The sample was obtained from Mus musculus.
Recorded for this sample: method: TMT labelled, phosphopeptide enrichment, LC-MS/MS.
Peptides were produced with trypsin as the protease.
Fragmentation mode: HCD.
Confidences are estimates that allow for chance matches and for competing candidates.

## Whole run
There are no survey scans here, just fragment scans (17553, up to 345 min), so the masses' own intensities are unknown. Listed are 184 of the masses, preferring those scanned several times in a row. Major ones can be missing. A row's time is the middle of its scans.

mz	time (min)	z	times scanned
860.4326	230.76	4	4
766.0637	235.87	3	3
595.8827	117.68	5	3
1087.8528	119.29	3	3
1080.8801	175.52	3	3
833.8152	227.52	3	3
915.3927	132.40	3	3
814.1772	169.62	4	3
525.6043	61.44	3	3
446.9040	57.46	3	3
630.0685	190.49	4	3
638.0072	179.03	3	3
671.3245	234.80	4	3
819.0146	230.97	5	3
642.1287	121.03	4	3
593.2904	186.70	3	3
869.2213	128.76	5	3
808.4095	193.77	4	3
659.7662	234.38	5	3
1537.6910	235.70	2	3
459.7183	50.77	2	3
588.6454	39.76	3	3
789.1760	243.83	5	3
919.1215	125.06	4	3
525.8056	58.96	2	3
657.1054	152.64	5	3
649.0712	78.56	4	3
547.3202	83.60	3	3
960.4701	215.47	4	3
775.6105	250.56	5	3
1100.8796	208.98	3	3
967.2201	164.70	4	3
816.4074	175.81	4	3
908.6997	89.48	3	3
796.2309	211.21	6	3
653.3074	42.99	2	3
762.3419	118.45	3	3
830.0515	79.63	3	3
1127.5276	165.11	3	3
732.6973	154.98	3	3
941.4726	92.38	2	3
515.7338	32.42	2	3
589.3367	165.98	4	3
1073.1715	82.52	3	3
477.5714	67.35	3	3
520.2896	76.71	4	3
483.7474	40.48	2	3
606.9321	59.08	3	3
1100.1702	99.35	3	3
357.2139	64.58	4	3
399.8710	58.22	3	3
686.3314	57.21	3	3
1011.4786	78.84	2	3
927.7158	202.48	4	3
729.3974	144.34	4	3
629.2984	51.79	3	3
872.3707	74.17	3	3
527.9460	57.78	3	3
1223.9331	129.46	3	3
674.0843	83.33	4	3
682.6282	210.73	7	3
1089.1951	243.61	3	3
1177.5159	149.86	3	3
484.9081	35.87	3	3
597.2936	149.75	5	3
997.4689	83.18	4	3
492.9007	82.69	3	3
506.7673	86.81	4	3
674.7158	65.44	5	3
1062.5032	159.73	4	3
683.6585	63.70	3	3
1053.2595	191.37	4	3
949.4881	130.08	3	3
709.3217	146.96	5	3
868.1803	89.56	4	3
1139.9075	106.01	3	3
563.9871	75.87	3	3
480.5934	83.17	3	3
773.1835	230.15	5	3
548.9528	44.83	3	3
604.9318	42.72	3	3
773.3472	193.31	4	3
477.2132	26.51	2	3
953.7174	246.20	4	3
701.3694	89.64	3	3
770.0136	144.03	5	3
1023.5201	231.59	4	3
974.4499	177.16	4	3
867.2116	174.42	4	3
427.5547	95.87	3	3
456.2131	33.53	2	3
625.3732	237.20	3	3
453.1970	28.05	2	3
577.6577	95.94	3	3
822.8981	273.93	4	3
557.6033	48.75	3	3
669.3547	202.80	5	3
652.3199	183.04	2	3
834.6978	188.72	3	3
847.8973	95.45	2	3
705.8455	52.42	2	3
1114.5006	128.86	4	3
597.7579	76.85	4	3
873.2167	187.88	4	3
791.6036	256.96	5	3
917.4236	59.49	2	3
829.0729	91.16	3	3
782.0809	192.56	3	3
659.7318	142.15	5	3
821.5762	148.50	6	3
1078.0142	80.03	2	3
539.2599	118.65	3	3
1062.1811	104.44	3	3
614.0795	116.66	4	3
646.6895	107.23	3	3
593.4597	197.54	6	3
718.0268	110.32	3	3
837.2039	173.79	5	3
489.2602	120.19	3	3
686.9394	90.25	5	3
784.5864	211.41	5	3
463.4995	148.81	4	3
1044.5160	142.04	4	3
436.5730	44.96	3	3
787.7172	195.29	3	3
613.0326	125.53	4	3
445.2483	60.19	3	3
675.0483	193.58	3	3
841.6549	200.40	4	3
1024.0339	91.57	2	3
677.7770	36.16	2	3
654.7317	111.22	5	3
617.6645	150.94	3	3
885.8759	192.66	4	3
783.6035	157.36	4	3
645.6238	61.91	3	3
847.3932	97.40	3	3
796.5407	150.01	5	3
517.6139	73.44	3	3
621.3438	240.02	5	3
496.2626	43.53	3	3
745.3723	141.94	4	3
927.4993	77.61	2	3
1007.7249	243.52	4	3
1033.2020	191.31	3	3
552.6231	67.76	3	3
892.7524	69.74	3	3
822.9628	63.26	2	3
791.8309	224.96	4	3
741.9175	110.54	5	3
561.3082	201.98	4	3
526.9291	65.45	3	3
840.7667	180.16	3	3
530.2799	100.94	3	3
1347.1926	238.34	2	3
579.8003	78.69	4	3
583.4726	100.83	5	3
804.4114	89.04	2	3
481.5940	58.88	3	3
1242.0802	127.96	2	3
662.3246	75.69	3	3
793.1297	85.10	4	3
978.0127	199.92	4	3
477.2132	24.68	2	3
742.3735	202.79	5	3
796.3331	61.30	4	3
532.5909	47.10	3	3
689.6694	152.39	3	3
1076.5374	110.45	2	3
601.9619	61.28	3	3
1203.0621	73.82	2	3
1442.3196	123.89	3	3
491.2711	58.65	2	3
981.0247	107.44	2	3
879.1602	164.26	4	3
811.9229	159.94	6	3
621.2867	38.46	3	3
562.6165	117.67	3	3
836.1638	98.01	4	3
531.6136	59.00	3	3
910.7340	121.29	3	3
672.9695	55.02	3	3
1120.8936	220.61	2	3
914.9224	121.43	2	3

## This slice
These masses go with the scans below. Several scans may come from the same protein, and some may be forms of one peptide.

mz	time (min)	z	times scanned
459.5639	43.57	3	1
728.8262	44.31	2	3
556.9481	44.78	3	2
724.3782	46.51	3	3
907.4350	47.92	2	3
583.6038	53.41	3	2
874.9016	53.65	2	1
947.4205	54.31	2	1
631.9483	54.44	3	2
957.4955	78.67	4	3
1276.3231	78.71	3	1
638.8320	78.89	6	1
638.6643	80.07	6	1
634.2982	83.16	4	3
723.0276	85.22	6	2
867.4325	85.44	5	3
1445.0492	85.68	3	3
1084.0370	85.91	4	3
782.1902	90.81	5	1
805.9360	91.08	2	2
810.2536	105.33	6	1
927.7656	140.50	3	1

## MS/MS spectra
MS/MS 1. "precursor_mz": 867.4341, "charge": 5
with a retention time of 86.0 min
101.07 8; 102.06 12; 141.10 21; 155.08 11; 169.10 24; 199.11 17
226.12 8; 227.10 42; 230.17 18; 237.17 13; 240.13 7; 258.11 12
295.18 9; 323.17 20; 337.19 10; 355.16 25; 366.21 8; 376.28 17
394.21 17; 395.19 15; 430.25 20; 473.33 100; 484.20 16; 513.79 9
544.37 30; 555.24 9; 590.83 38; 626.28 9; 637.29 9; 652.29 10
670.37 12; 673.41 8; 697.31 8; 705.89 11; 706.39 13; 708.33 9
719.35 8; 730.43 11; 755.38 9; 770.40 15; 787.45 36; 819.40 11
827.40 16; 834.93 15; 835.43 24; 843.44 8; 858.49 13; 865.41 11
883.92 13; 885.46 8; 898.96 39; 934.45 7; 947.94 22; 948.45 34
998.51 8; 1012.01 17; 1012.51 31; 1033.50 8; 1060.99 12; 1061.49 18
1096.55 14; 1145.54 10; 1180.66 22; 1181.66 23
Ranked matches:
1) [TMT6plex]-AEPEK[TMT6plex]S[Phospho]EGAAEEQPEPAPAPEQEAAAPGPAAGGEAPK[TMT6plex] (0.90)
Marked peaks: 473.33 y2 | 227.10 internal-EP | 898.96 b13-H3PO4²⁺ | 590.83 y11²⁺ | 787.45 y6 | 948.45 b13²⁺ iso1 | 1012.51 b15-H3PO4²⁺ iso1 | 544.37 y3 | 355.16 internal-EQP | 835.43 b12-H3PO4²⁺ iso1 | 169.10 internal-PA | 1181.66 y11 iso1 | 1180.66 y11 | 947.94 b13²⁺ | 141.10 internal-PA-CO | 430.25 b2 | 323.17 internal-APGP | 230.17 intact tag | 1061.49 b15²⁺ iso1 | 1012.01 b15-H3PO4²⁺ | 199.11 internal-EP-CO | 394.21 internal-PGPAA | 376.28 y1 | 484.20 internal-EEQP | 834.93 b12-H3PO4²⁺ | 770.40 b11-H3PO4²⁺ | 395.19 internal-PEPA | 858.49 y7 | 237.17 y2²⁺ | 706.39 b10-H3PO4²⁺ iso1 | 883.92 b12²⁺ | 1060.99 b15²⁺ | 670.37 b9-H3PO4²⁺ | 102.06 Imm-E | 258.11 internal-EQ | 705.89 b10-H3PO4²⁺ | 730.43 y5 | 155.08 internal-PG | 819.40 b11²⁺ | 337.19 internal-PAPA | 652.29 internal-PAPEQE | 626.28 internal-PEQEAA | 513.79 y9²⁺ | 555.24 internal-PEQEA | 101.07 Imm-Q | 226.12 internal-QP | 719.35 b9²⁺ | 673.41 y4 | 240.13 internal-APA

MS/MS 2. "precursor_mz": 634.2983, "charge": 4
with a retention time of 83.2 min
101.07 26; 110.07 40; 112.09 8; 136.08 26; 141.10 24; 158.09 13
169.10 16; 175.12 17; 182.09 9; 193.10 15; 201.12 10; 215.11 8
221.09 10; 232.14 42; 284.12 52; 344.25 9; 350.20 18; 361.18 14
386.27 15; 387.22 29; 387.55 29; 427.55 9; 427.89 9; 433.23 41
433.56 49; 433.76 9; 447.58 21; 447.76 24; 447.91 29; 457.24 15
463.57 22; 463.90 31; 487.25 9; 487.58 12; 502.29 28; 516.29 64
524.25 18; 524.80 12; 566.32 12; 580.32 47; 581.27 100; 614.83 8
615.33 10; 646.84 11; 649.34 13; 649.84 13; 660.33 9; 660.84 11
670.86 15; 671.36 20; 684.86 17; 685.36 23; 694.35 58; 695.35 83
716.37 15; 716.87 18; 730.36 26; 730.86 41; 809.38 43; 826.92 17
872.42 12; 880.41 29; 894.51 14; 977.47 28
Ranked matches:
1) [TMT6plex]-RPWPQHQC[Carbamidomethyl]S[Phospho]APADLGYEGR (0.99)
Marked peaks: 581.27 y5 | 516.29 b6²⁺ | 694.35 y6 | 284.12 internal-PAD | 580.32 b7²⁺ | 809.38 y7 | 232.14 y2 | 730.86 b10-H3PO4²⁺ iso1 | 110.07 Imm-H | 387.55 b7³⁺ iso1 | 880.41 y8 | 387.22 b7³⁺ | 977.47 y9 | 101.07 Imm-Q | 136.08 Imm-Y | 730.36 b10-H3PO4²⁺ | 141.10 internal-AP-CO | 447.76 b5²⁺ | 524.25 y4 | 175.12 y1 | 169.10 internal-AP | 193.10 internal-GY-CO | 386.27 b1 | 361.18 y3 | 894.51 b5 | 158.09 y1-NH3 | 660.84 b8²⁺ iso1 | 221.09 internal-GY | 660.33 b8²⁺ | 112.09 Imm-R-NH3 | 215.11 y2-NH3

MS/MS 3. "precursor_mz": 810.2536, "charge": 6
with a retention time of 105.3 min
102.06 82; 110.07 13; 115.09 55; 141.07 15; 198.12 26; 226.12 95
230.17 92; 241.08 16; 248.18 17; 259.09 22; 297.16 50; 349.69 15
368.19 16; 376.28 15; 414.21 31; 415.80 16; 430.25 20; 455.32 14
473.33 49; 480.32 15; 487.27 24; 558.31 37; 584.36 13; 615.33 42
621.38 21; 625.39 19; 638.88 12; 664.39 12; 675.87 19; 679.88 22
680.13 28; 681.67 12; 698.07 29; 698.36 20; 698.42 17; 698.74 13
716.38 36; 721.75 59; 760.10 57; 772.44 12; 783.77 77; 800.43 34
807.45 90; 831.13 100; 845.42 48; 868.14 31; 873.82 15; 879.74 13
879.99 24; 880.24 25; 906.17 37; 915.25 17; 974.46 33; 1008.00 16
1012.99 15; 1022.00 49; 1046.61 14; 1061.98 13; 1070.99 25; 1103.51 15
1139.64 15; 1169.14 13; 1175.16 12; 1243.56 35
Ranked matches:
1) [TMT6plex]-AEGAGTEEEGT[Phospho]PK[TMT6plex]ESEPQAAADATEVK[TMT6plex]ESTEEK[TMT6plex]PK[TMT6plex] (0.90)
2) [TMT6plex]-AEGAGTEEEGTPK[TMT6plex]ES[Phospho]EPQAAADATEVK[TMT6plex]ESTEEK[TMT6plex]PK[TMT6plex] (0.05)
Marked peaks for the first candidate: 831.13 y17³⁺ | 226.12 internal-PQ | 230.17 intact tag | 807.45 y16³⁺ | 102.06 Imm-E | 783.77 y15³⁺ | 721.75 y13³⁺ | 760.10 y14³⁺ | 297.16 internal-PQA | 473.33 y2 | 1022.00 b16-H3PO4²⁺ | 845.42 b7 | 615.33 b5 | 906.17 y19³⁺ | 558.31 b4 | 716.38 b6 | 1243.56 b11-H3PO4 | 800.43 internal-PK[TMT6plex]ESE | 974.46 b8 | 698.07 y12³⁺ | 198.12 internal-PQ-CO | 1070.99 b16²⁺ | 487.27 b3 | 259.09 internal-EE | 621.38 y10³⁺ | 430.25 b2 | 415.80 y3²⁺ | 368.19 internal-PQAA | 241.08 internal-EE-H2O | 1139.64 y14²⁺ | 873.82 y18³⁺ | 1103.51 b9 | 376.28 y1 | 480.32 y4²⁺ | 455.32 y2-H2O | 1046.61 y12²⁺ | 584.36 internal-PK[TMT6plex]E | 1061.98 b16-H2O²⁺ | 664.39 y11³⁺ | 1175.16 y15²⁺ | 638.88 y7²⁺

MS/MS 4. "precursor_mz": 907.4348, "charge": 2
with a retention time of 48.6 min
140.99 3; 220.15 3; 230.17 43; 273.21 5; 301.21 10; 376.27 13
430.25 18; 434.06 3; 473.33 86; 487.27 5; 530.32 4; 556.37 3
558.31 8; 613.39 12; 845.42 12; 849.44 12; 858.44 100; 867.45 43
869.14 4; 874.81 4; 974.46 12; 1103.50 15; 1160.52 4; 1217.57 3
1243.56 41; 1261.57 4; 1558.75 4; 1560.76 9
Relative to scan 3, this peptide measures about 3042.62 Da lighter. The peaks in common include scan 3's b2, b3, b4, b7, b8, b9, y1 and y2.
Ranked matches:
1) [TMT6plex]-AEGAGTEEEGT[Phospho]PK[TMT6plex] (0.99)
Marked peaks: 858.44 prec-H3PO4²⁺ | 473.33 y2 | 230.17 intact tag | 1243.56 b11-H3PO4 | 430.25 b2 | 1103.50 b9 | 376.27 y1 | 845.42 b7 | 974.46 b8 | 613.39 y4-H3PO4 | 301.21 b1 | 558.31 b4 | 273.21 a1 | 487.27 b3 | 1160.52 b10 | 530.32 a4 | 556.37 y3-H3PO4

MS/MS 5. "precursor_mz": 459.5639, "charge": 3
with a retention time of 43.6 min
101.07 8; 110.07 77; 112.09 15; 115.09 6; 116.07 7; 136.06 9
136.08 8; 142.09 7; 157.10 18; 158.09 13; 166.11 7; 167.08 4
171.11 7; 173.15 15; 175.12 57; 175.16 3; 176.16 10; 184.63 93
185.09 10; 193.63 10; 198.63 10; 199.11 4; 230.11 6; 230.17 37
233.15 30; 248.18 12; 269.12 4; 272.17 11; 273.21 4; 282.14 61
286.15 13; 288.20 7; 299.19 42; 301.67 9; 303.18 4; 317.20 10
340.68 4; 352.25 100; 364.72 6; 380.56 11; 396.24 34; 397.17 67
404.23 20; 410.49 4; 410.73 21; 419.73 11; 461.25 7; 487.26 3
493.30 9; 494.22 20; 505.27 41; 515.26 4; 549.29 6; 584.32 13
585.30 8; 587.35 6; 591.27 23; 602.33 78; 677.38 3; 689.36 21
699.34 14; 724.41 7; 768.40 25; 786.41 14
Ranked matches:
1) [TMT6plex]-S[Phospho]PPPSPTTQR (0.99)
Marked peaks: 602.33 y5 | 397.17 b1 | 282.14 internal-PPS | 175.12 y1 | 505.27 y4 | 230.17 intact tag | 396.24 b2-H3PO4 | 768.40 y7-H2O | 591.27 b3 | 689.36 y6 | 404.23 y3 | 494.22 b2 | 112.09 Imm-R-NH3 | 786.41 y7 | 584.32 y5-H2O | 158.09 y1-NH3 | 286.15 y2-NH3 | 493.30 b3-H3PO4 | 301.67 y5²⁺ | 101.07 Imm-Q | 585.30 y5-NH3 | 303.18 y2 | 487.26 y4-H2O | 677.38 b5-H3PO4

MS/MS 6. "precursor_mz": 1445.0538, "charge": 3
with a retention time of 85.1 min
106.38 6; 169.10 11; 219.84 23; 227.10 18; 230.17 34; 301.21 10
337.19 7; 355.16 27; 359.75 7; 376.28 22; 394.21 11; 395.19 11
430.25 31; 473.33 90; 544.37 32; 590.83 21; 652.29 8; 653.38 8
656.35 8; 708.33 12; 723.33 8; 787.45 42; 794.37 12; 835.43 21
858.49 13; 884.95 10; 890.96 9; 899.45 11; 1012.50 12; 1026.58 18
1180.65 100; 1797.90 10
The same neutral mass as scan 1, in a different charge state. Recurring here: scan 1's b2, y1, y2, y3, y6, y7, y11 and y11²⁺.
Ranked matches:
1) [TMT6plex]-AEPEK[TMT6plex]S[Phospho]EGAAEEQPEPAPAPEQEAAAPGPAAGGEAPK[TMT6plex] (0.90)
Marked peaks: 1180.65 y11 | 473.33 y2 | 787.45 y6 | 230.17 intact tag | 544.37 y3 | 430.25 b2 | 355.16 internal-EQP | 376.28 y1 | 590.83 y11²⁺ | 227.10 internal-EP | 1026.58 y9 | 858.49 y7 | 395.19 internal-PEPA | 394.21 internal-PGPAA | 169.10 internal-PA | 301.21 b1 | 656.35 b4 | 652.29 internal-PAPEQE | 337.19 internal-PAPA

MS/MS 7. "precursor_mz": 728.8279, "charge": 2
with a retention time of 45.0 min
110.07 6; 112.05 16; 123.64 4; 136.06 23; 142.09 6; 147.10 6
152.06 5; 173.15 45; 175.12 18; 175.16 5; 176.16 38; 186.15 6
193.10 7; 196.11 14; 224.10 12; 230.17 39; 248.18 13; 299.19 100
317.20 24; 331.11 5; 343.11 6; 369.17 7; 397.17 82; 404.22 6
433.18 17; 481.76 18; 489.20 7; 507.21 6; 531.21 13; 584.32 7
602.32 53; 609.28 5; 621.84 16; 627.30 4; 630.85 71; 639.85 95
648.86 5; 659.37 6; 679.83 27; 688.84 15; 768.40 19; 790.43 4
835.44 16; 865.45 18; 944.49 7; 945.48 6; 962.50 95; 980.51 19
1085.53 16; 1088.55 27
Relative to scan 5, the neutral mass is about 79.97 Da heavier. The peaks in common include scan 5's b1, y1, y3 and y5.
Ranked matches:
1) [TMT6plex]-S[Phospho]PPPS[Phospho]PTTQR (0.98)
Marked peaks: 962.50 y9-H3PO4 | 397.17 b1 | 602.32 y5 | 230.17 intact tag | 679.83 prec-H3PO4²⁺ | 768.40 y7-H3PO4 | 175.12 y1 | 865.45 y8-H3PO4 | 481.76 y9-H3PO4²⁺ | 584.32 y5-H2O | 369.17 a1 | 404.22 y3

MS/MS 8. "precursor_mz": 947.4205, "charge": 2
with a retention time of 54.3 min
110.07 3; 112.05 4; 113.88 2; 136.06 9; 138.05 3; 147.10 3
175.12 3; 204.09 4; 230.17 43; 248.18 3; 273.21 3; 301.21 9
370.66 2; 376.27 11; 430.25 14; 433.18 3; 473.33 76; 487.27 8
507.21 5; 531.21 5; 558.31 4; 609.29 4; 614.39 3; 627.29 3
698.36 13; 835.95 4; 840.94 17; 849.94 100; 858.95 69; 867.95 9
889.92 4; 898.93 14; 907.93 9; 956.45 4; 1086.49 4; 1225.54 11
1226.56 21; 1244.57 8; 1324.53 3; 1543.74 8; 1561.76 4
Against scan 4, this peptide measures about 79.97 Da heavier. The peaks in common include that scan's b1, b2, b3, b4, y1 and y2.
Ranked matches:
1) [TMT6plex]-AEGAGT[Phospho]EEEGT[Phospho]PK[TMT6plex] (0.99)
Marked peaks: 473.33 y2 | 230.17 intact tag | 430.25 b2 | 698.36 b6-H3PO4 | 376.27 y1 | 301.21 b1 | 487.27 b3 | 956.45 b8-H3PO4 | 558.31 b4 | 273.21 a1

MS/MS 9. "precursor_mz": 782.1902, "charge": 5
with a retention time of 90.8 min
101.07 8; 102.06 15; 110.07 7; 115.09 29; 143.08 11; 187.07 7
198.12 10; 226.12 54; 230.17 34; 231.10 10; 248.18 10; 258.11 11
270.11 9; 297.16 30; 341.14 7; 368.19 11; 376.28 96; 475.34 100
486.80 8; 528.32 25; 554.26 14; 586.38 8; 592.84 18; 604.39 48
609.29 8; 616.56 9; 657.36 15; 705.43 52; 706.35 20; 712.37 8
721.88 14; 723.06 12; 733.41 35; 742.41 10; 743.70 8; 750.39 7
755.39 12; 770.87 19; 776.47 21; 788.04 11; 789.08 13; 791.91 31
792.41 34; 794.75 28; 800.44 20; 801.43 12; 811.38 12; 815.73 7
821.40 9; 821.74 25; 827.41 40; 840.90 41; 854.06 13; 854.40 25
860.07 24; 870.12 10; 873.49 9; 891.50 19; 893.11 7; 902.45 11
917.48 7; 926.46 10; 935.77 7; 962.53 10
Ranked matches:
1) [TMT6plex]-K[TMT6plex]AEGAGT[Phospho]EEEGT[Phospho]PK[TMT6plex]ESEPQAAADATEVK[TMT6plex] (0.80)
2) [TMT6plex]-K[TMT6plex]AEGAGT[Phospho]EEEGTPK[TMT6plex]ES[Phospho]EPQAAADATEVK[TMT6plex] (0.20)
Marked peaks for the first candidate: 475.34 y2 | 376.28 y1 | 226.12 internal-PQ | 705.43 y4 | 604.39 y3 | 840.90 b12-H3PO4²⁺ | 230.17 intact tag | 297.16 internal-PQA | 115.09 internal-AA-CO | 528.32 b7-H3PO4²⁺ | 860.07 b17³⁺ | 776.47 y5 | 800.44 internal-PK[TMT6plex]ESE | 706.35 b9²⁺ | 891.50 y6 | 770.87 b10²⁺ | 592.84 b8-H3PO4²⁺ | 102.06 Imm-E | 657.36 b9-H3PO4²⁺ | 554.26 internal-PQAAAD | 721.88 b10-H3PO4²⁺ | 368.19 internal-PQAA | 258.11 internal-AEG | 788.04 b15³⁺ | 143.08 internal-AA | 962.53 y7 | 231.10 internal-TE | 198.12 internal-PQ-CO | 873.49 y6-H2O | 486.80 b6²⁺ | 101.07 Imm-Q | 586.38 y3-H2O | 750.39 b11-H3PO4²⁺ | 187.07 internal-EG

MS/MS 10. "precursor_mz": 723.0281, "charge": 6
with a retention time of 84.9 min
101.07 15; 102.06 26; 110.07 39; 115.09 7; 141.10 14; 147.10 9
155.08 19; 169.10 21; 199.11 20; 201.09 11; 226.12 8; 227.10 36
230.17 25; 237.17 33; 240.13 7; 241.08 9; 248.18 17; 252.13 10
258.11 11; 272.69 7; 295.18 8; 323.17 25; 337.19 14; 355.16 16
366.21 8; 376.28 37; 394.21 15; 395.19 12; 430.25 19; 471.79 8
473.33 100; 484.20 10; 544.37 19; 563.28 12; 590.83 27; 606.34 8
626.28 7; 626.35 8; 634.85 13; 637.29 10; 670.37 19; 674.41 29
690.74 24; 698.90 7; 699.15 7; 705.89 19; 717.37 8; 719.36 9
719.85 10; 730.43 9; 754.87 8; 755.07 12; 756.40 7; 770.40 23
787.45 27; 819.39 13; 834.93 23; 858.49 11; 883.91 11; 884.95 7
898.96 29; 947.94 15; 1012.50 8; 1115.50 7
The same neutral mass as scan 1, in a different charge state. Recurring here: scan 1's y1, y2, y2²⁺, y3, y5, y6, y7 and y11²⁺.
Ranked matches:
1) [TMT6plex]-AEPEK[TMT6plex]S[Phospho]EGAAEEQPEPAPAPEQEAAAPGPAAGGEAPK[TMT6plex] (0.90)
Marked peaks: 473.33 y2 | 376.28 y1 | 227.10 internal-EP | 237.17 y2²⁺ | 898.96 b13-H3PO4²⁺ | 590.83 y11²⁺ | 787.45 y6 | 102.06 Imm-E | 323.17 internal-APGP | 230.17 intact tag | 770.40 b11-H3PO4²⁺ | 834.93 b12-H3PO4²⁺ | 169.10 internal-PA | 199.11 internal-EP-CO | 430.25 b2 | 670.37 b9-H3PO4²⁺ | 155.08 internal-PG | 705.89 b10-H3PO4²⁺ | 544.37 y3 | 355.16 internal-EQP | 394.21 internal-PGPAA | 947.94 b13²⁺ | 101.07 Imm-Q | 141.10 internal-PA-CO | 337.19 internal-PAPA | 634.85 b8-H3PO4²⁺ | 819.39 b11²⁺ | 395.19 internal-PEPA | 563.28 internal-PEPAPA | 201.09 internal-AE | 858.49 y7 | 258.11 internal-EQ | 883.91 b12²⁺ | 484.20 internal-EEQP | 719.85 b9²⁺ iso1 | 252.13 internal-PGP | 730.43 y5 | 719.36 b9²⁺ | 626.35 y12²⁺ | 754.87 b10²⁺ | 606.34 b7-H3PO4²⁺ | 226.12 internal-QP | 240.13 internal-APA | 272.69 y3²⁺ | 626.28 internal-PEQEAA

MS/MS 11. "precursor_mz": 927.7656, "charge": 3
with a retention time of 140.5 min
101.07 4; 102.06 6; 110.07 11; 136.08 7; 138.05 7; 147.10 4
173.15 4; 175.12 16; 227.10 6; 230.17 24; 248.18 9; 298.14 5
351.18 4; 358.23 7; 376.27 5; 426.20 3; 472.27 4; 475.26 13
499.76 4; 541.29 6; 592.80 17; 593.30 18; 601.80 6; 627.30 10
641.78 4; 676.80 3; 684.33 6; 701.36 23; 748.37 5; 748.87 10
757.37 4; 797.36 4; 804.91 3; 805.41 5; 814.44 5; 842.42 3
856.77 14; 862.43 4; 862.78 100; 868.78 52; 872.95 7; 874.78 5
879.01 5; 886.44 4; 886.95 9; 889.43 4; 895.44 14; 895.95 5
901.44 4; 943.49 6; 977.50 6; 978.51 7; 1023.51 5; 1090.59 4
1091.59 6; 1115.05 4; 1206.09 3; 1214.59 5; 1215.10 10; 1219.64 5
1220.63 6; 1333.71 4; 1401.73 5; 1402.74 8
Ranked matches:
1) [TMT6plex]-QNS[Phospho]ATERADS[Phospho]IEIYIPEAQTR (0.95)
2) [TMT6plex]-QNSAT[Phospho]ERADS[Phospho]IEIYIPEAQTR (0.05)
Marked peaks for the first candidate: 230.17 intact tag | 701.36 y6 | 593.30 b9-H3PO4²⁺ iso1 | 592.80 b9-H3PO4²⁺ | 175.12 y1 | 475.26 y4 | 1402.74 y12-H3PO4 iso1 | 358.23 b1 | 978.51 y8 iso1 | 136.08 Imm-Y | 1220.63 y10 iso1 | 977.50 y8 | 541.29 b3-H3PO4 | 102.06 Imm-E | 684.33 y6-NH3 | 601.80 y10-NH3²⁺ | 814.44 y7 | 298.14 internal-PEA | 1401.73 y12-H3PO4 | 1219.64 y10 | 499.76 b7-H3PO4²⁺ | 1090.59 y9 | 797.36 b12-H3PO4²⁺ | 101.07 Imm-Q | 351.18 y6²⁺ | 472.27 b2 | 641.78 b9²⁺ | 842.42 b6-H3PO4 | 426.20 internal-PEAQ

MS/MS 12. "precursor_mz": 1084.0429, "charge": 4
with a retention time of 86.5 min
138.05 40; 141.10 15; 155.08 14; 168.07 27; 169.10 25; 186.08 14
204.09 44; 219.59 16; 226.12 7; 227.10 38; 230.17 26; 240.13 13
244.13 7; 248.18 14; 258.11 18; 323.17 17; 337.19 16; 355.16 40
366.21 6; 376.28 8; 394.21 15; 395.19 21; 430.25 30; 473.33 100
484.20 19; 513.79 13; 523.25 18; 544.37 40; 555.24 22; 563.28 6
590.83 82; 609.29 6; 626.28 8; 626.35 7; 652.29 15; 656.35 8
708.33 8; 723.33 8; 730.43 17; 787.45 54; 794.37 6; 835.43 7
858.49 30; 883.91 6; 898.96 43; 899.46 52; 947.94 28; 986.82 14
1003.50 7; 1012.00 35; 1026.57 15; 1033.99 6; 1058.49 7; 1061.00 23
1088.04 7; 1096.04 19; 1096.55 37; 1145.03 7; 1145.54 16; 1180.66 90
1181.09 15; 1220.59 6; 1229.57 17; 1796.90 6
The same neutral mass as scan 6, at another charge. Recurring here: scan 6's y1, y2, y3, y6, y7, y9, y11 and y11²⁺.
Ranked matches:
1) [TMT6plex]-AEPEK[TMT6plex]S[Phospho]EGAAEEQPEPAPAPEQEAAAPGPAAGGEAPK[TMT6plex] (0.90)
Marked peaks: 473.33 y2 | 1180.66 y11 | 590.83 y11²⁺ | 787.45 y6 | 899.46 b13-H3PO4²⁺ iso1 | 898.96 b13-H3PO4²⁺ | 544.37 y3 | 355.16 internal-EQP | 227.10 internal-EP | 1096.55 b17-H3PO4²⁺ iso1 | 1012.00 b15-H3PO4²⁺ | 858.49 y7 | 430.25 b2 | 947.94 b13²⁺ | 230.17 intact tag | 169.10 internal-PA | 1061.00 b15²⁺ | 555.24 internal-PEQEA | 395.19 internal-PEPA | 484.20 internal-EEQP | 1096.04 b17-H3PO4²⁺ | 523.25 internal-PAPEQ | 258.11 internal-EQ | 323.17 internal-APGP | 730.43 y5 | 337.19 internal-PAPA | 1145.54 b17²⁺ iso1 | 652.29 internal-PAPEQE | 394.21 internal-PGPAA | 1026.57 y9 | 141.10 internal-PA-CO | 155.08 internal-PG | 513.79 y9²⁺ | 240.13 internal-APA | 376.28 y1 | 626.28 internal-PEQEAA | 656.35 b4 | 1145.03 b17²⁺ | 226.12 internal-QP | 626.35 y12²⁺ | 883.91 b12²⁺ | 563.28 internal-PEPAPA | 1796.90 b13-H3PO4

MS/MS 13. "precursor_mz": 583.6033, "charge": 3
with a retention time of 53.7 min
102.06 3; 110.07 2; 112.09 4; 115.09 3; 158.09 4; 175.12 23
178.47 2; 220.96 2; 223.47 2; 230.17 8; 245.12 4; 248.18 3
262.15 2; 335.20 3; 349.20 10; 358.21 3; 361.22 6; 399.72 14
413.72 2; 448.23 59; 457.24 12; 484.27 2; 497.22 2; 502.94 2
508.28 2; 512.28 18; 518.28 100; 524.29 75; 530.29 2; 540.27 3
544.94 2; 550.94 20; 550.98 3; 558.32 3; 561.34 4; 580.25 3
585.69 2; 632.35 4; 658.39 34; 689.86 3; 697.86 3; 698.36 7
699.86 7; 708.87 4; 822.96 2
Ranked matches:
1) [TMT6plex]-QGS[Phospho]GRES[Phospho]PSLVSR (0.99)
Marked peaks: 658.39 y6 | 175.12 y1 | 550.94 prec-H3PO4³⁺ | 349.20 b5-H3PO4²⁺ | 230.17 intact tag | 361.22 y3 | 245.12 y2-NH3 | 561.34 y5 | 158.09 y1-NH3 | 112.09 Imm-R-NH3 | 102.06 Imm-E | 497.22 b7-H3PO4²⁺ | 484.27 b3-H3PO4 | 413.72 b6-H3PO4²⁺ | 262.15 y2

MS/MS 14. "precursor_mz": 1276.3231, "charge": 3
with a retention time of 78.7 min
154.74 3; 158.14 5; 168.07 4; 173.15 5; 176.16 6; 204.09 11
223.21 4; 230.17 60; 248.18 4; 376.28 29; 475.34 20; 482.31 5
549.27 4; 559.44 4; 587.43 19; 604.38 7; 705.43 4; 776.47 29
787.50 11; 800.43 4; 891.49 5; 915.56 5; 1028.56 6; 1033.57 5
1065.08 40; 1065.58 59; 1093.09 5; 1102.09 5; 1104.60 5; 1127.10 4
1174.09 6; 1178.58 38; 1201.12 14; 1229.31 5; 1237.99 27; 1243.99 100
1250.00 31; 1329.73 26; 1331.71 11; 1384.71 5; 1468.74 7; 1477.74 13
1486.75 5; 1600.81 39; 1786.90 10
Ranked matches:
1) [TMT6plex]-K[TMT6plex]AEGAGTEEEGT[Phospho]PK[TMT6plex]ESEPQAAADATEVK[TMT6plex] (0.95)
Marked peaks: 230.17 intact tag | 1065.58 y16²⁺ iso1 | 1065.08 y16²⁺ | 1600.81 b12-H3PO4 | 376.28 y1 | 776.47 y5 | 1329.73 y11 | 475.34 y2 | 587.43 b1 | 1331.71 b9 | 787.50 b3 | 604.38 y3 | 1468.74 b22²⁺ | 1104.60 y9 | 1033.57 y8 | 891.49 y6 | 915.56 b5 | 705.43 y4 | 800.43 internal-PK[TMT6plex]ESE | 559.44 a1

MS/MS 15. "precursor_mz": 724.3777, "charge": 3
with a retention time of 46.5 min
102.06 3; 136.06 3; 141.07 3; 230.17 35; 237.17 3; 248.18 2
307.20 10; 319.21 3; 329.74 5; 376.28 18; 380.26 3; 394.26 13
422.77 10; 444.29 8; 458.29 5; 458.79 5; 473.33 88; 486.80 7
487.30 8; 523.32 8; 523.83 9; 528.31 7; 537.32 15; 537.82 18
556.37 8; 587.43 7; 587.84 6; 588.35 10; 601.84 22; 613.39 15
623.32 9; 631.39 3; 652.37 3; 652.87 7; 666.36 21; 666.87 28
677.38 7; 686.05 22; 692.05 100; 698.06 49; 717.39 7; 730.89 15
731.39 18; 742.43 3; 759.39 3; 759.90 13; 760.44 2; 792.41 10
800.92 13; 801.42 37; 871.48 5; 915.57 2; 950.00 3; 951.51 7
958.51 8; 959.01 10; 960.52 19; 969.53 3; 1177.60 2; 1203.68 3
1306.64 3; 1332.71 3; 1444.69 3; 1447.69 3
Against scan 4, the neutral mass is about 357.26 Da heavier. Recurring here: that scan's y1 and y2. Shifted by that mass: that scan's b4 to 915.57 (b5 here).
Ranked matches:
1) [TMT6plex]-K[TMT6plex]AEGAGTEEEGT[Phospho]PK[TMT6plex] (0.99)
Marked peaks: 473.33 y2 | 230.17 intact tag | 666.87 b9²⁺ iso1 | 601.84 b8²⁺ | 666.36 b9²⁺ | 731.39 b10²⁺ iso1 | 376.28 y1 | 537.82 b7²⁺ iso1 | 730.89 b10²⁺ | 613.39 y4-H3PO4 | 537.32 b7²⁺ | 800.92 b12-H3PO4²⁺ | 394.26 b3²⁺ | 422.77 b4²⁺ | 307.20 y4-H3PO4²⁺ | 487.30 b6²⁺ iso1 | 556.37 y3-H3PO4 | 587.43 b1 | 486.80 b6²⁺ | 528.31 b7-H2O²⁺ | 458.79 b5²⁺ iso1 | 458.29 b5²⁺ | 871.48 y6-H3PO4 | 329.74 b2²⁺ | 759.39 b11²⁺ | 742.43 y5-H3PO4 | 102.06 Imm-E | 237.17 y2²⁺ | 915.57 b5

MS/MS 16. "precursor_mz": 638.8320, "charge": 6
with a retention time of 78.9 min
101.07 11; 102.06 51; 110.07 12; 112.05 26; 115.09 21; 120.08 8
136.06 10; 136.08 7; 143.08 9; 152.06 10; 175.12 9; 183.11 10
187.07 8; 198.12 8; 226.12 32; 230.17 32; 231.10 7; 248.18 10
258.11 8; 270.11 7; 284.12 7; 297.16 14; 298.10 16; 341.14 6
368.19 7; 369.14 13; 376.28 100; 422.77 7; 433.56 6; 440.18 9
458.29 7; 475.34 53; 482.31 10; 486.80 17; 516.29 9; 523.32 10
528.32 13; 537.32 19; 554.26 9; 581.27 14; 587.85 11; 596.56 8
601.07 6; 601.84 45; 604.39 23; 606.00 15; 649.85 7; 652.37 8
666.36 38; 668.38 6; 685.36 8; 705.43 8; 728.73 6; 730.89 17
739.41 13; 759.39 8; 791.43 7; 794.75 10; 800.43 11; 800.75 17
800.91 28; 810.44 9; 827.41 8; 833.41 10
Ranked matches:
1) [TMT6plex]-K[TMT6plex]AEGAGTEEEGT[Phospho]PK[TMT6plex]ESEPQAAADATEVK[TMT6plex] as its M+1 isotope (0.85)
2) [TMT6plex]-K[TMT6plex]AEGAGTEEEGTPK[TMT6plex]ES[Phospho]EPQAAADATEVK[TMT6plex] as its M+1 isotope (0.10)
Marked peaks for the first candidate: 376.28 y1 | 475.34 y2 | 102.06 Imm-E | 601.84 b8²⁺ | 666.36 b9²⁺ | 230.17 intact tag | 226.12 internal-PQ | 800.91 b12-H3PO4²⁺ | 604.39 y3 | 115.09 internal-AA-CO | 537.32 b7²⁺ | 486.80 b6²⁺ | 730.89 b10²⁺ | 297.16 internal-PQA | 528.32 b7-H2O²⁺ | 101.07 Imm-Q | 800.43 internal-PK[TMT6plex]ESE | 833.41 b17³⁺ | 554.26 internal-PQAAAD | 143.08 internal-AA | 759.39 b11²⁺ | 187.07 internal-EG | 705.43 y4 | 198.12 internal-PQ-CO | 258.11 internal-AEG | 458.29 b5²⁺ | 231.10 internal-TE | 422.77 b4²⁺ | 368.19 internal-PQAA

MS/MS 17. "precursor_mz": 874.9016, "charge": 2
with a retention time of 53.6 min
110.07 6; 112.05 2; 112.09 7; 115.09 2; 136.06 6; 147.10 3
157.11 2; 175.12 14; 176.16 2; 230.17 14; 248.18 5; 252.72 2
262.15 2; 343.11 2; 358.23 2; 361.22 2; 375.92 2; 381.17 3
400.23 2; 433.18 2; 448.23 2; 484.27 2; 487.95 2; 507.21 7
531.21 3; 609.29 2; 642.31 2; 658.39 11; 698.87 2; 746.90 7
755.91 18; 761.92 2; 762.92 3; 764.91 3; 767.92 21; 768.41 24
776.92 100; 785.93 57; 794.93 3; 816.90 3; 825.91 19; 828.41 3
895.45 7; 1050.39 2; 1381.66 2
Same neutral mass as scan 13, at another charge and at about the same time. Recurring here: scan 13's y1, y2, y3 and y6.
Ranked matches:
1) [TMT6plex]-QGS[Phospho]GRES[Phospho]PSLVSR (0.90)
Marked peaks: 825.91 prec-H3PO4²⁺ | 175.12 y1 | 230.17 intact tag | 658.39 y6 | 112.09 Imm-R-NH3 | 361.22 y3 | 262.15 y2 | 484.27 b3-H3PO4 | 157.11 y1-H2O | 358.23 b1

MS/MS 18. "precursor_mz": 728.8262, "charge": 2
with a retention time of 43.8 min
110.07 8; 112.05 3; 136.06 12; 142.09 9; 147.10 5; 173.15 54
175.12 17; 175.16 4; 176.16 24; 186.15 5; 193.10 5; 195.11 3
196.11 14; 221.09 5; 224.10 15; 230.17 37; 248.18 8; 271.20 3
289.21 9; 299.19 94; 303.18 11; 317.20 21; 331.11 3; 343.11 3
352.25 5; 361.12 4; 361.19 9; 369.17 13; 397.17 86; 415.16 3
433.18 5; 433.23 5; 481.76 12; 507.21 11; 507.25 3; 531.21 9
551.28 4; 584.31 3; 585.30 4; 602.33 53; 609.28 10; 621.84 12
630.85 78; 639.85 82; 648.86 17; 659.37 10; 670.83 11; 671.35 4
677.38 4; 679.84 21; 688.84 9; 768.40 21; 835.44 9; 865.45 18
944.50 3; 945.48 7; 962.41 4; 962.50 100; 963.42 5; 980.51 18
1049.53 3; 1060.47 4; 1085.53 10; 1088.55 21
Same precursor as scan 7. The peaks in common include that scan's b1, y1 and y5.
Ranked matches:
1) [TMT6plex]-S[Phospho]PPPS[Phospho]PTTQR (0.98)
Marked peaks: 962.50 y9-H3PO4 | 397.17 b1 | 602.33 y5 | 230.17 intact tag | 768.40 y7-H3PO4 | 679.84 prec-H3PO4²⁺ | 865.45 y8-H3PO4 | 175.12 y1 | 369.17 a1 | 481.76 y9-H3PO4²⁺ | 303.18 y2 | 963.42 y8 | 433.23 y8-H3PO4²⁺ | 1060.47 y9 | 585.30 y5-NH3 | 671.35 y6-H3PO4 | 584.31 y5-H2O

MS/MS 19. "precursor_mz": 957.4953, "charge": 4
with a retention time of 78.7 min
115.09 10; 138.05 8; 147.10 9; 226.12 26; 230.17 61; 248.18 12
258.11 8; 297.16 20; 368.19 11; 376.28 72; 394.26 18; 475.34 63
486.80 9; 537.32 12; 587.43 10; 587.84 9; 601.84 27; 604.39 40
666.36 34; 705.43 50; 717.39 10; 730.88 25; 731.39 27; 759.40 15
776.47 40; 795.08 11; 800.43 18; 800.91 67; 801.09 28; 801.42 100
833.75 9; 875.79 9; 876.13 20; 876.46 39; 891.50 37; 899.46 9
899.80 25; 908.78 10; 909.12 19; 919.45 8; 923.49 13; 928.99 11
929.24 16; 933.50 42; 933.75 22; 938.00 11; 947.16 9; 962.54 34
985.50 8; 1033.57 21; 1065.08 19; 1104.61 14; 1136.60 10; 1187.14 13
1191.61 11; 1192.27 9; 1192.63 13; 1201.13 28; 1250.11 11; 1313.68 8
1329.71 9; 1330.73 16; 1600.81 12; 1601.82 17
Same neutral mass as scan 14, in a different charge state and at about the same time. Shared peaks include scan 14's y2, y3, y4, y5, y6, y8, y9 and y16²⁺.
Ranked matches:
1) [TMT6plex]-K[TMT6plex]AEGAGTEEEGT[Phospho]PK[TMT6plex]ESEPQAAADATEVK[TMT6plex] (0.99)
Marked peaks: 801.42 b12-H3PO4²⁺ iso1 | 376.28 y1 | 800.91 b12-H3PO4²⁺ | 475.34 y2 | 230.17 intact tag | 705.43 y4 | 776.47 y5 | 604.39 y3 | 891.50 y6 | 666.36 b9²⁺ | 962.54 y7 | 731.39 b10²⁺ iso1 | 601.84 b8²⁺ | 226.12 internal-PQ | 730.88 b10²⁺ | 1033.57 y8 | 297.16 internal-PQA | 1065.08 y16²⁺ | 394.26 b3²⁺ | 800.43 internal-PK[TMT6plex]ESE | 1601.82 b12-H3PO4 iso1 | 759.40 b11²⁺ | 1104.61 y9 | 1600.81 b12-H3PO4 | 537.32 b7²⁺ | 368.19 internal-PQAA | 587.43 b1 | 486.80 b6²⁺ | 258.11 internal-AEG

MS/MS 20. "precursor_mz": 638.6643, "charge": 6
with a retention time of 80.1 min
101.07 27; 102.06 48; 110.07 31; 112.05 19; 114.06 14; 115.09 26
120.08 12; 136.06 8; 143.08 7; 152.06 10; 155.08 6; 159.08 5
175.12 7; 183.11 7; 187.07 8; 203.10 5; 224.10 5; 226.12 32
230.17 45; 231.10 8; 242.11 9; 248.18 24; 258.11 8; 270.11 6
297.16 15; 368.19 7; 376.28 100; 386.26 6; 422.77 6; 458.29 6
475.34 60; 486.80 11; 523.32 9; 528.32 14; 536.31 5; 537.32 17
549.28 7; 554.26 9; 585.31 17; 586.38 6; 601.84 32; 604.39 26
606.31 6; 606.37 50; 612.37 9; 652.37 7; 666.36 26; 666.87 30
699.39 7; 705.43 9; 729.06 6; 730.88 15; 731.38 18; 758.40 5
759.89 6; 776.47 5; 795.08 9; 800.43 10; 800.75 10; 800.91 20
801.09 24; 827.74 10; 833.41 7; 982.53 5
Same neutral mass as scan 14, in a different charge state. Shared peaks include that scan's y1, y2, y3, y4 and y5.
Ranked matches:
1) [TMT6plex]-K[TMT6plex]AEGAGTEEEGT[Phospho]PK[TMT6plex]ESEPQAAADATEVK[TMT6plex] (0.90)
2) [TMT6plex]-K[TMT6plex]AEGAGTEEEGTPK[TMT6plex]ES[Phospho]EPQAAADATEVK[TMT6plex] (0.05)
Marked peaks for the first candidate: 376.28 y1 | 475.34 y2 | 102.06 Imm-E | 230.17 intact tag | 601.84 b8²⁺ | 666.87 b9²⁺ iso1 | 101.07 Imm-Q | 666.36 b9²⁺ | 604.39 y3 | 800.91 b12-H3PO4²⁺ | 731.38 b10²⁺ iso1 | 537.32 b7²⁺ | 297.16 internal-PQA | 730.88 b10²⁺ | 528.32 b7-H2O²⁺ | 486.80 b6²⁺ | 800.43 internal-PK[TMT6plex]ESE | 705.43 y4 | 554.26 internal-PQAAAD | 258.11 internal-AEG | 368.19 internal-PQAA | 833.41 b17³⁺ | 586.38 y3-H2O | 458.29 b5²⁺ | 422.77 b4²⁺ | 776.47 y5

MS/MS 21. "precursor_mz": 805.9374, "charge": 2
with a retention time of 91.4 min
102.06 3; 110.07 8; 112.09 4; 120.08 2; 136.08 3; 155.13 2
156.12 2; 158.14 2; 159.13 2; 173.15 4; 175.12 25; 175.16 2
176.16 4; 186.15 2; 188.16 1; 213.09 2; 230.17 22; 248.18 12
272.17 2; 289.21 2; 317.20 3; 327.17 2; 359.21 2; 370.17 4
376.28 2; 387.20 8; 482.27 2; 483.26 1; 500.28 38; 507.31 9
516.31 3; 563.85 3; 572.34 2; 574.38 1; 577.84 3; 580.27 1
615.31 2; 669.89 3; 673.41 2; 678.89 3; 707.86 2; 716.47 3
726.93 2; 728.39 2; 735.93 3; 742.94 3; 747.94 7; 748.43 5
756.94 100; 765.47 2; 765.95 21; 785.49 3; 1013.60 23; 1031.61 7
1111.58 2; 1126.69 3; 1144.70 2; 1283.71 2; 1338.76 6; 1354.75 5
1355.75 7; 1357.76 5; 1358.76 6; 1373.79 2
Ranked matches:
1) [TMT6plex]-EK[TMT6plex]S[Phospho]LDLPDR (0.99)
Marked peaks: 756.94 prec-H3PO4²⁺ | 500.28 y4 | 175.12 y1 | 1013.60 b5-H3PO4 | 230.17 intact tag | 507.31 b5-H3PO4²⁺ | 387.20 y3 | 1338.76 b8-H3PO4 | 112.09 Imm-R-NH3 | 370.17 y3-NH3 | 669.89 b8-H3PO4²⁺ | 577.84 y8-H3PO4²⁺ | 785.49 b3-H3PO4 | 1126.69 b6-H3PO4 | 563.85 b6-H3PO4²⁺ | 716.47 b2 | 102.06 Imm-E | 482.27 y4-H2O | 359.21 b1 | 615.31 y5 | 728.39 y6 | 1111.58 b5 | 213.09 internal-PD | 483.26 y4-NH3

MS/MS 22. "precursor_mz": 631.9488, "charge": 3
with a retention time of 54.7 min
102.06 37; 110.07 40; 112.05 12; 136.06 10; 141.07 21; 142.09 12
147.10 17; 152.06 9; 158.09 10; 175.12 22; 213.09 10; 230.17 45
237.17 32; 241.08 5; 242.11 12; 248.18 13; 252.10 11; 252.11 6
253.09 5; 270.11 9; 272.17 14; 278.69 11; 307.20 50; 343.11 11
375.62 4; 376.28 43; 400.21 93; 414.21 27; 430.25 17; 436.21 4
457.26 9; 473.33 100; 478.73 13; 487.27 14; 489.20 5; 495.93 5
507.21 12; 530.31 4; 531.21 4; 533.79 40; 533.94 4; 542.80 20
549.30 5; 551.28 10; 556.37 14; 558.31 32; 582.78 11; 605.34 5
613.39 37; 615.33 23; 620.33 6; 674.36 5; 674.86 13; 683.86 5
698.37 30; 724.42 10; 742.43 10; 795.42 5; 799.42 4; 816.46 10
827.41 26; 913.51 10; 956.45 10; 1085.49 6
The same neutral mass as scan 8, in a different charge state and at about the same time. Recurring here: that scan's b2, b3, b4, y1 and y2.
Ranked matches:
1) [TMT6plex]-AEGAGT[Phospho]EEEGT[Phospho]PK[TMT6plex] (0.99)
Marked peaks: 473.33 y2 | 307.20 y4-H3PO4²⁺ | 230.17 intact tag | 376.28 y1 | 613.39 y4-H3PO4 | 102.06 Imm-E | 237.17 y2²⁺ | 558.31 b4 | 698.37 b6-H3PO4 | 827.41 b7-H3PO4 | 615.33 b5 | 430.25 b2 | 556.37 y3-H3PO4 | 487.27 b3 | 278.69 y3-H3PO4²⁺ | 956.45 b8-H3PO4 | 742.43 y5-H3PO4 | 1085.49 b9-H3PO4 | 530.31 a4

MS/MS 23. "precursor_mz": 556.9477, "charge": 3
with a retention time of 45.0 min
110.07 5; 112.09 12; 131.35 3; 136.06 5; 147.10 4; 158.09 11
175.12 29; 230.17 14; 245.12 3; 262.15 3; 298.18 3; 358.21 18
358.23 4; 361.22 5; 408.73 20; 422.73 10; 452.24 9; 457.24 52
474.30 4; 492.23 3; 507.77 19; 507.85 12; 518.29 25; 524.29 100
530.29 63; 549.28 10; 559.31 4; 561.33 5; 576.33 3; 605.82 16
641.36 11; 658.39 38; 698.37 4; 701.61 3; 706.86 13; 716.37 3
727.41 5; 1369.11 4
Against scan 13, the neutral mass is about 79.97 Da lighter. Shared peaks include that scan's y1, y2, y3, y5 and y6.
Ranked matches:
1) [TMT6plex]-QGSGRES[Phospho]PSLVSR (0.99)
Marked peaks: 524.29 prec-H3PO4³⁺ | 457.24 b7-H3PO4²⁺ | 658.39 y6 | 175.12 y1 | 358.21 b5²⁺ | 605.82 b10-H3PO4²⁺ | 230.17 intact tag | 112.09 Imm-R-NH3 | 158.09 y1-NH3 | 641.36 y6-NH3 | 549.28 b9-H3PO4²⁺ | 422.73 b6²⁺ | 361.22 y3 | 727.41 y7-H3PO4 | 561.33 y5 | 698.37 b5-NH3 | 358.23 b1 | 474.30 y4 | 559.31 b4 | 245.12 y2-NH3 | 262.15 y2 | 298.18 internal-PSL

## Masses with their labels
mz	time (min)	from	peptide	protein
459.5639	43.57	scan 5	[TMT6plex]-S[Phospho]PPPSPTTQR	Dnm3
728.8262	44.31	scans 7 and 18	[TMT6plex]-S[Phospho]PPPS[Phospho]PTTQR	Dnm3
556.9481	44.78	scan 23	[TMT6plex]-QGSGRES[Phospho]PSLVSR	Atxn2l
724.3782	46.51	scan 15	[TMT6plex]-K[TMT6plex]AEGAGTEEEGT[Phospho]PK[TMT6plex]	Basp1
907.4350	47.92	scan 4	[TMT6plex]-AEGAGTEEEGT[Phospho]PK[TMT6plex]	Basp1
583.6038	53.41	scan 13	[TMT6plex]-QGS[Phospho]GRES[Phospho]PSLVSR	Atxn2l
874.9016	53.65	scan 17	[TMT6plex]-QGS[Phospho]GRES[Phospho]PSLVSR	Atxn2l
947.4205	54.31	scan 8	[TMT6plex]-AEGAGT[Phospho]EEEGT[Phospho]PK[TMT6plex]	Basp1
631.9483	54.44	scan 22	[TMT6plex]-AEGAGT[Phospho]EEEGT[Phospho]PK[TMT6plex]	Basp1
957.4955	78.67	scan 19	[TMT6plex]-K[TMT6plex]AEGAGTEEEGT[Phospho]PK[TMT6plex]ESEPQAAADATEVK[TMT6plex]	Basp1
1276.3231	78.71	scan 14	[TMT6plex]-K[TMT6plex]AEGAGTEEEGT[Phospho]PK[TMT6plex]ESEPQAAADATEVK[TMT6plex]	Basp1
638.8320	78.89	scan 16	[TMT6plex]-K[TMT6plex]AEGAGTEEEGT[Phospho]PK[TMT6plex]ESEPQAAADATEVK[TMT6plex] as its M+1 isotope (site uncertain)	Basp1
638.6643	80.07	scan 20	[TMT6plex]-K[TMT6plex]AEGAGTEEEGT[Phospho]PK[TMT6plex]ESEPQAAADATEVK[TMT6plex] (site uncertain)	Basp1
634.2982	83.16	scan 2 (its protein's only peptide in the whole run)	[TMT6plex]-RPWPQHQC[Carbamidomethyl]S[Phospho]APADLGYEGR	Ppm1e (rests on one peptide)
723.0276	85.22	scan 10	[TMT6plex]-AEPEK[TMT6plex]S[Phospho]EGAAEEQPEPAPAPEQEAAAPGPAAGGEAPK[TMT6plex]	Basp1
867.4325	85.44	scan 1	[TMT6plex]-AEPEK[TMT6plex]S[Phospho]EGAAEEQPEPAPAPEQEAAAPGPAAGGEAPK[TMT6plex]	Basp1
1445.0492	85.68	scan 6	[TMT6plex]-AEPEK[TMT6plex]S[Phospho]EGAAEEQPEPAPAPEQEAAAPGPAAGGEAPK[TMT6plex]	Basp1
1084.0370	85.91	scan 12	[TMT6plex]-AEPEK[TMT6plex]S[Phospho]EGAAEEQPEPAPAPEQEAAAPGPAAGGEAPK[TMT6plex]	Basp1
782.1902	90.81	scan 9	[TMT6plex]-K[TMT6plex]AEGAGT[Phospho]EEEGT[Phospho]PK[TMT6plex]ESEPQAAADATEVK[TMT6plex] (site uncertain)	Basp1
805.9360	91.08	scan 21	[TMT6plex]-EK[TMT6plex]S[Phospho]LDLPDR	Dlgap2
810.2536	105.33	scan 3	[TMT6plex]-AEGAGTEEEGT[Phospho]PK[TMT6plex]ESEPQAAADATEVK[TMT6plex]ESTEEK[TMT6plex]PK[TMT6plex] (site uncertain)	Basp1
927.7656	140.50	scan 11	[TMT6plex]-QNS[Phospho]ATERADS[Phospho]IEIYIPEAQTR (site uncertain)	Dlgap2

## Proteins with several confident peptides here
- Scans 1, 3, 4, 6, 8, 9, 10, 12, 14, 15, 16, 19, 20 and 22: 5 peptides of Brain acid soluble protein 1 (Basp1, Q91XV3). These scans cover residues 25-60 and 87-123 of its 226 residues.
- Scans 11 and 21: 2 peptides of Disks large-associated protein 2 (Dlgap2, Q8BJ42). These scans cover residues 1010-1018 and 1038-1058 of its 1059 residues.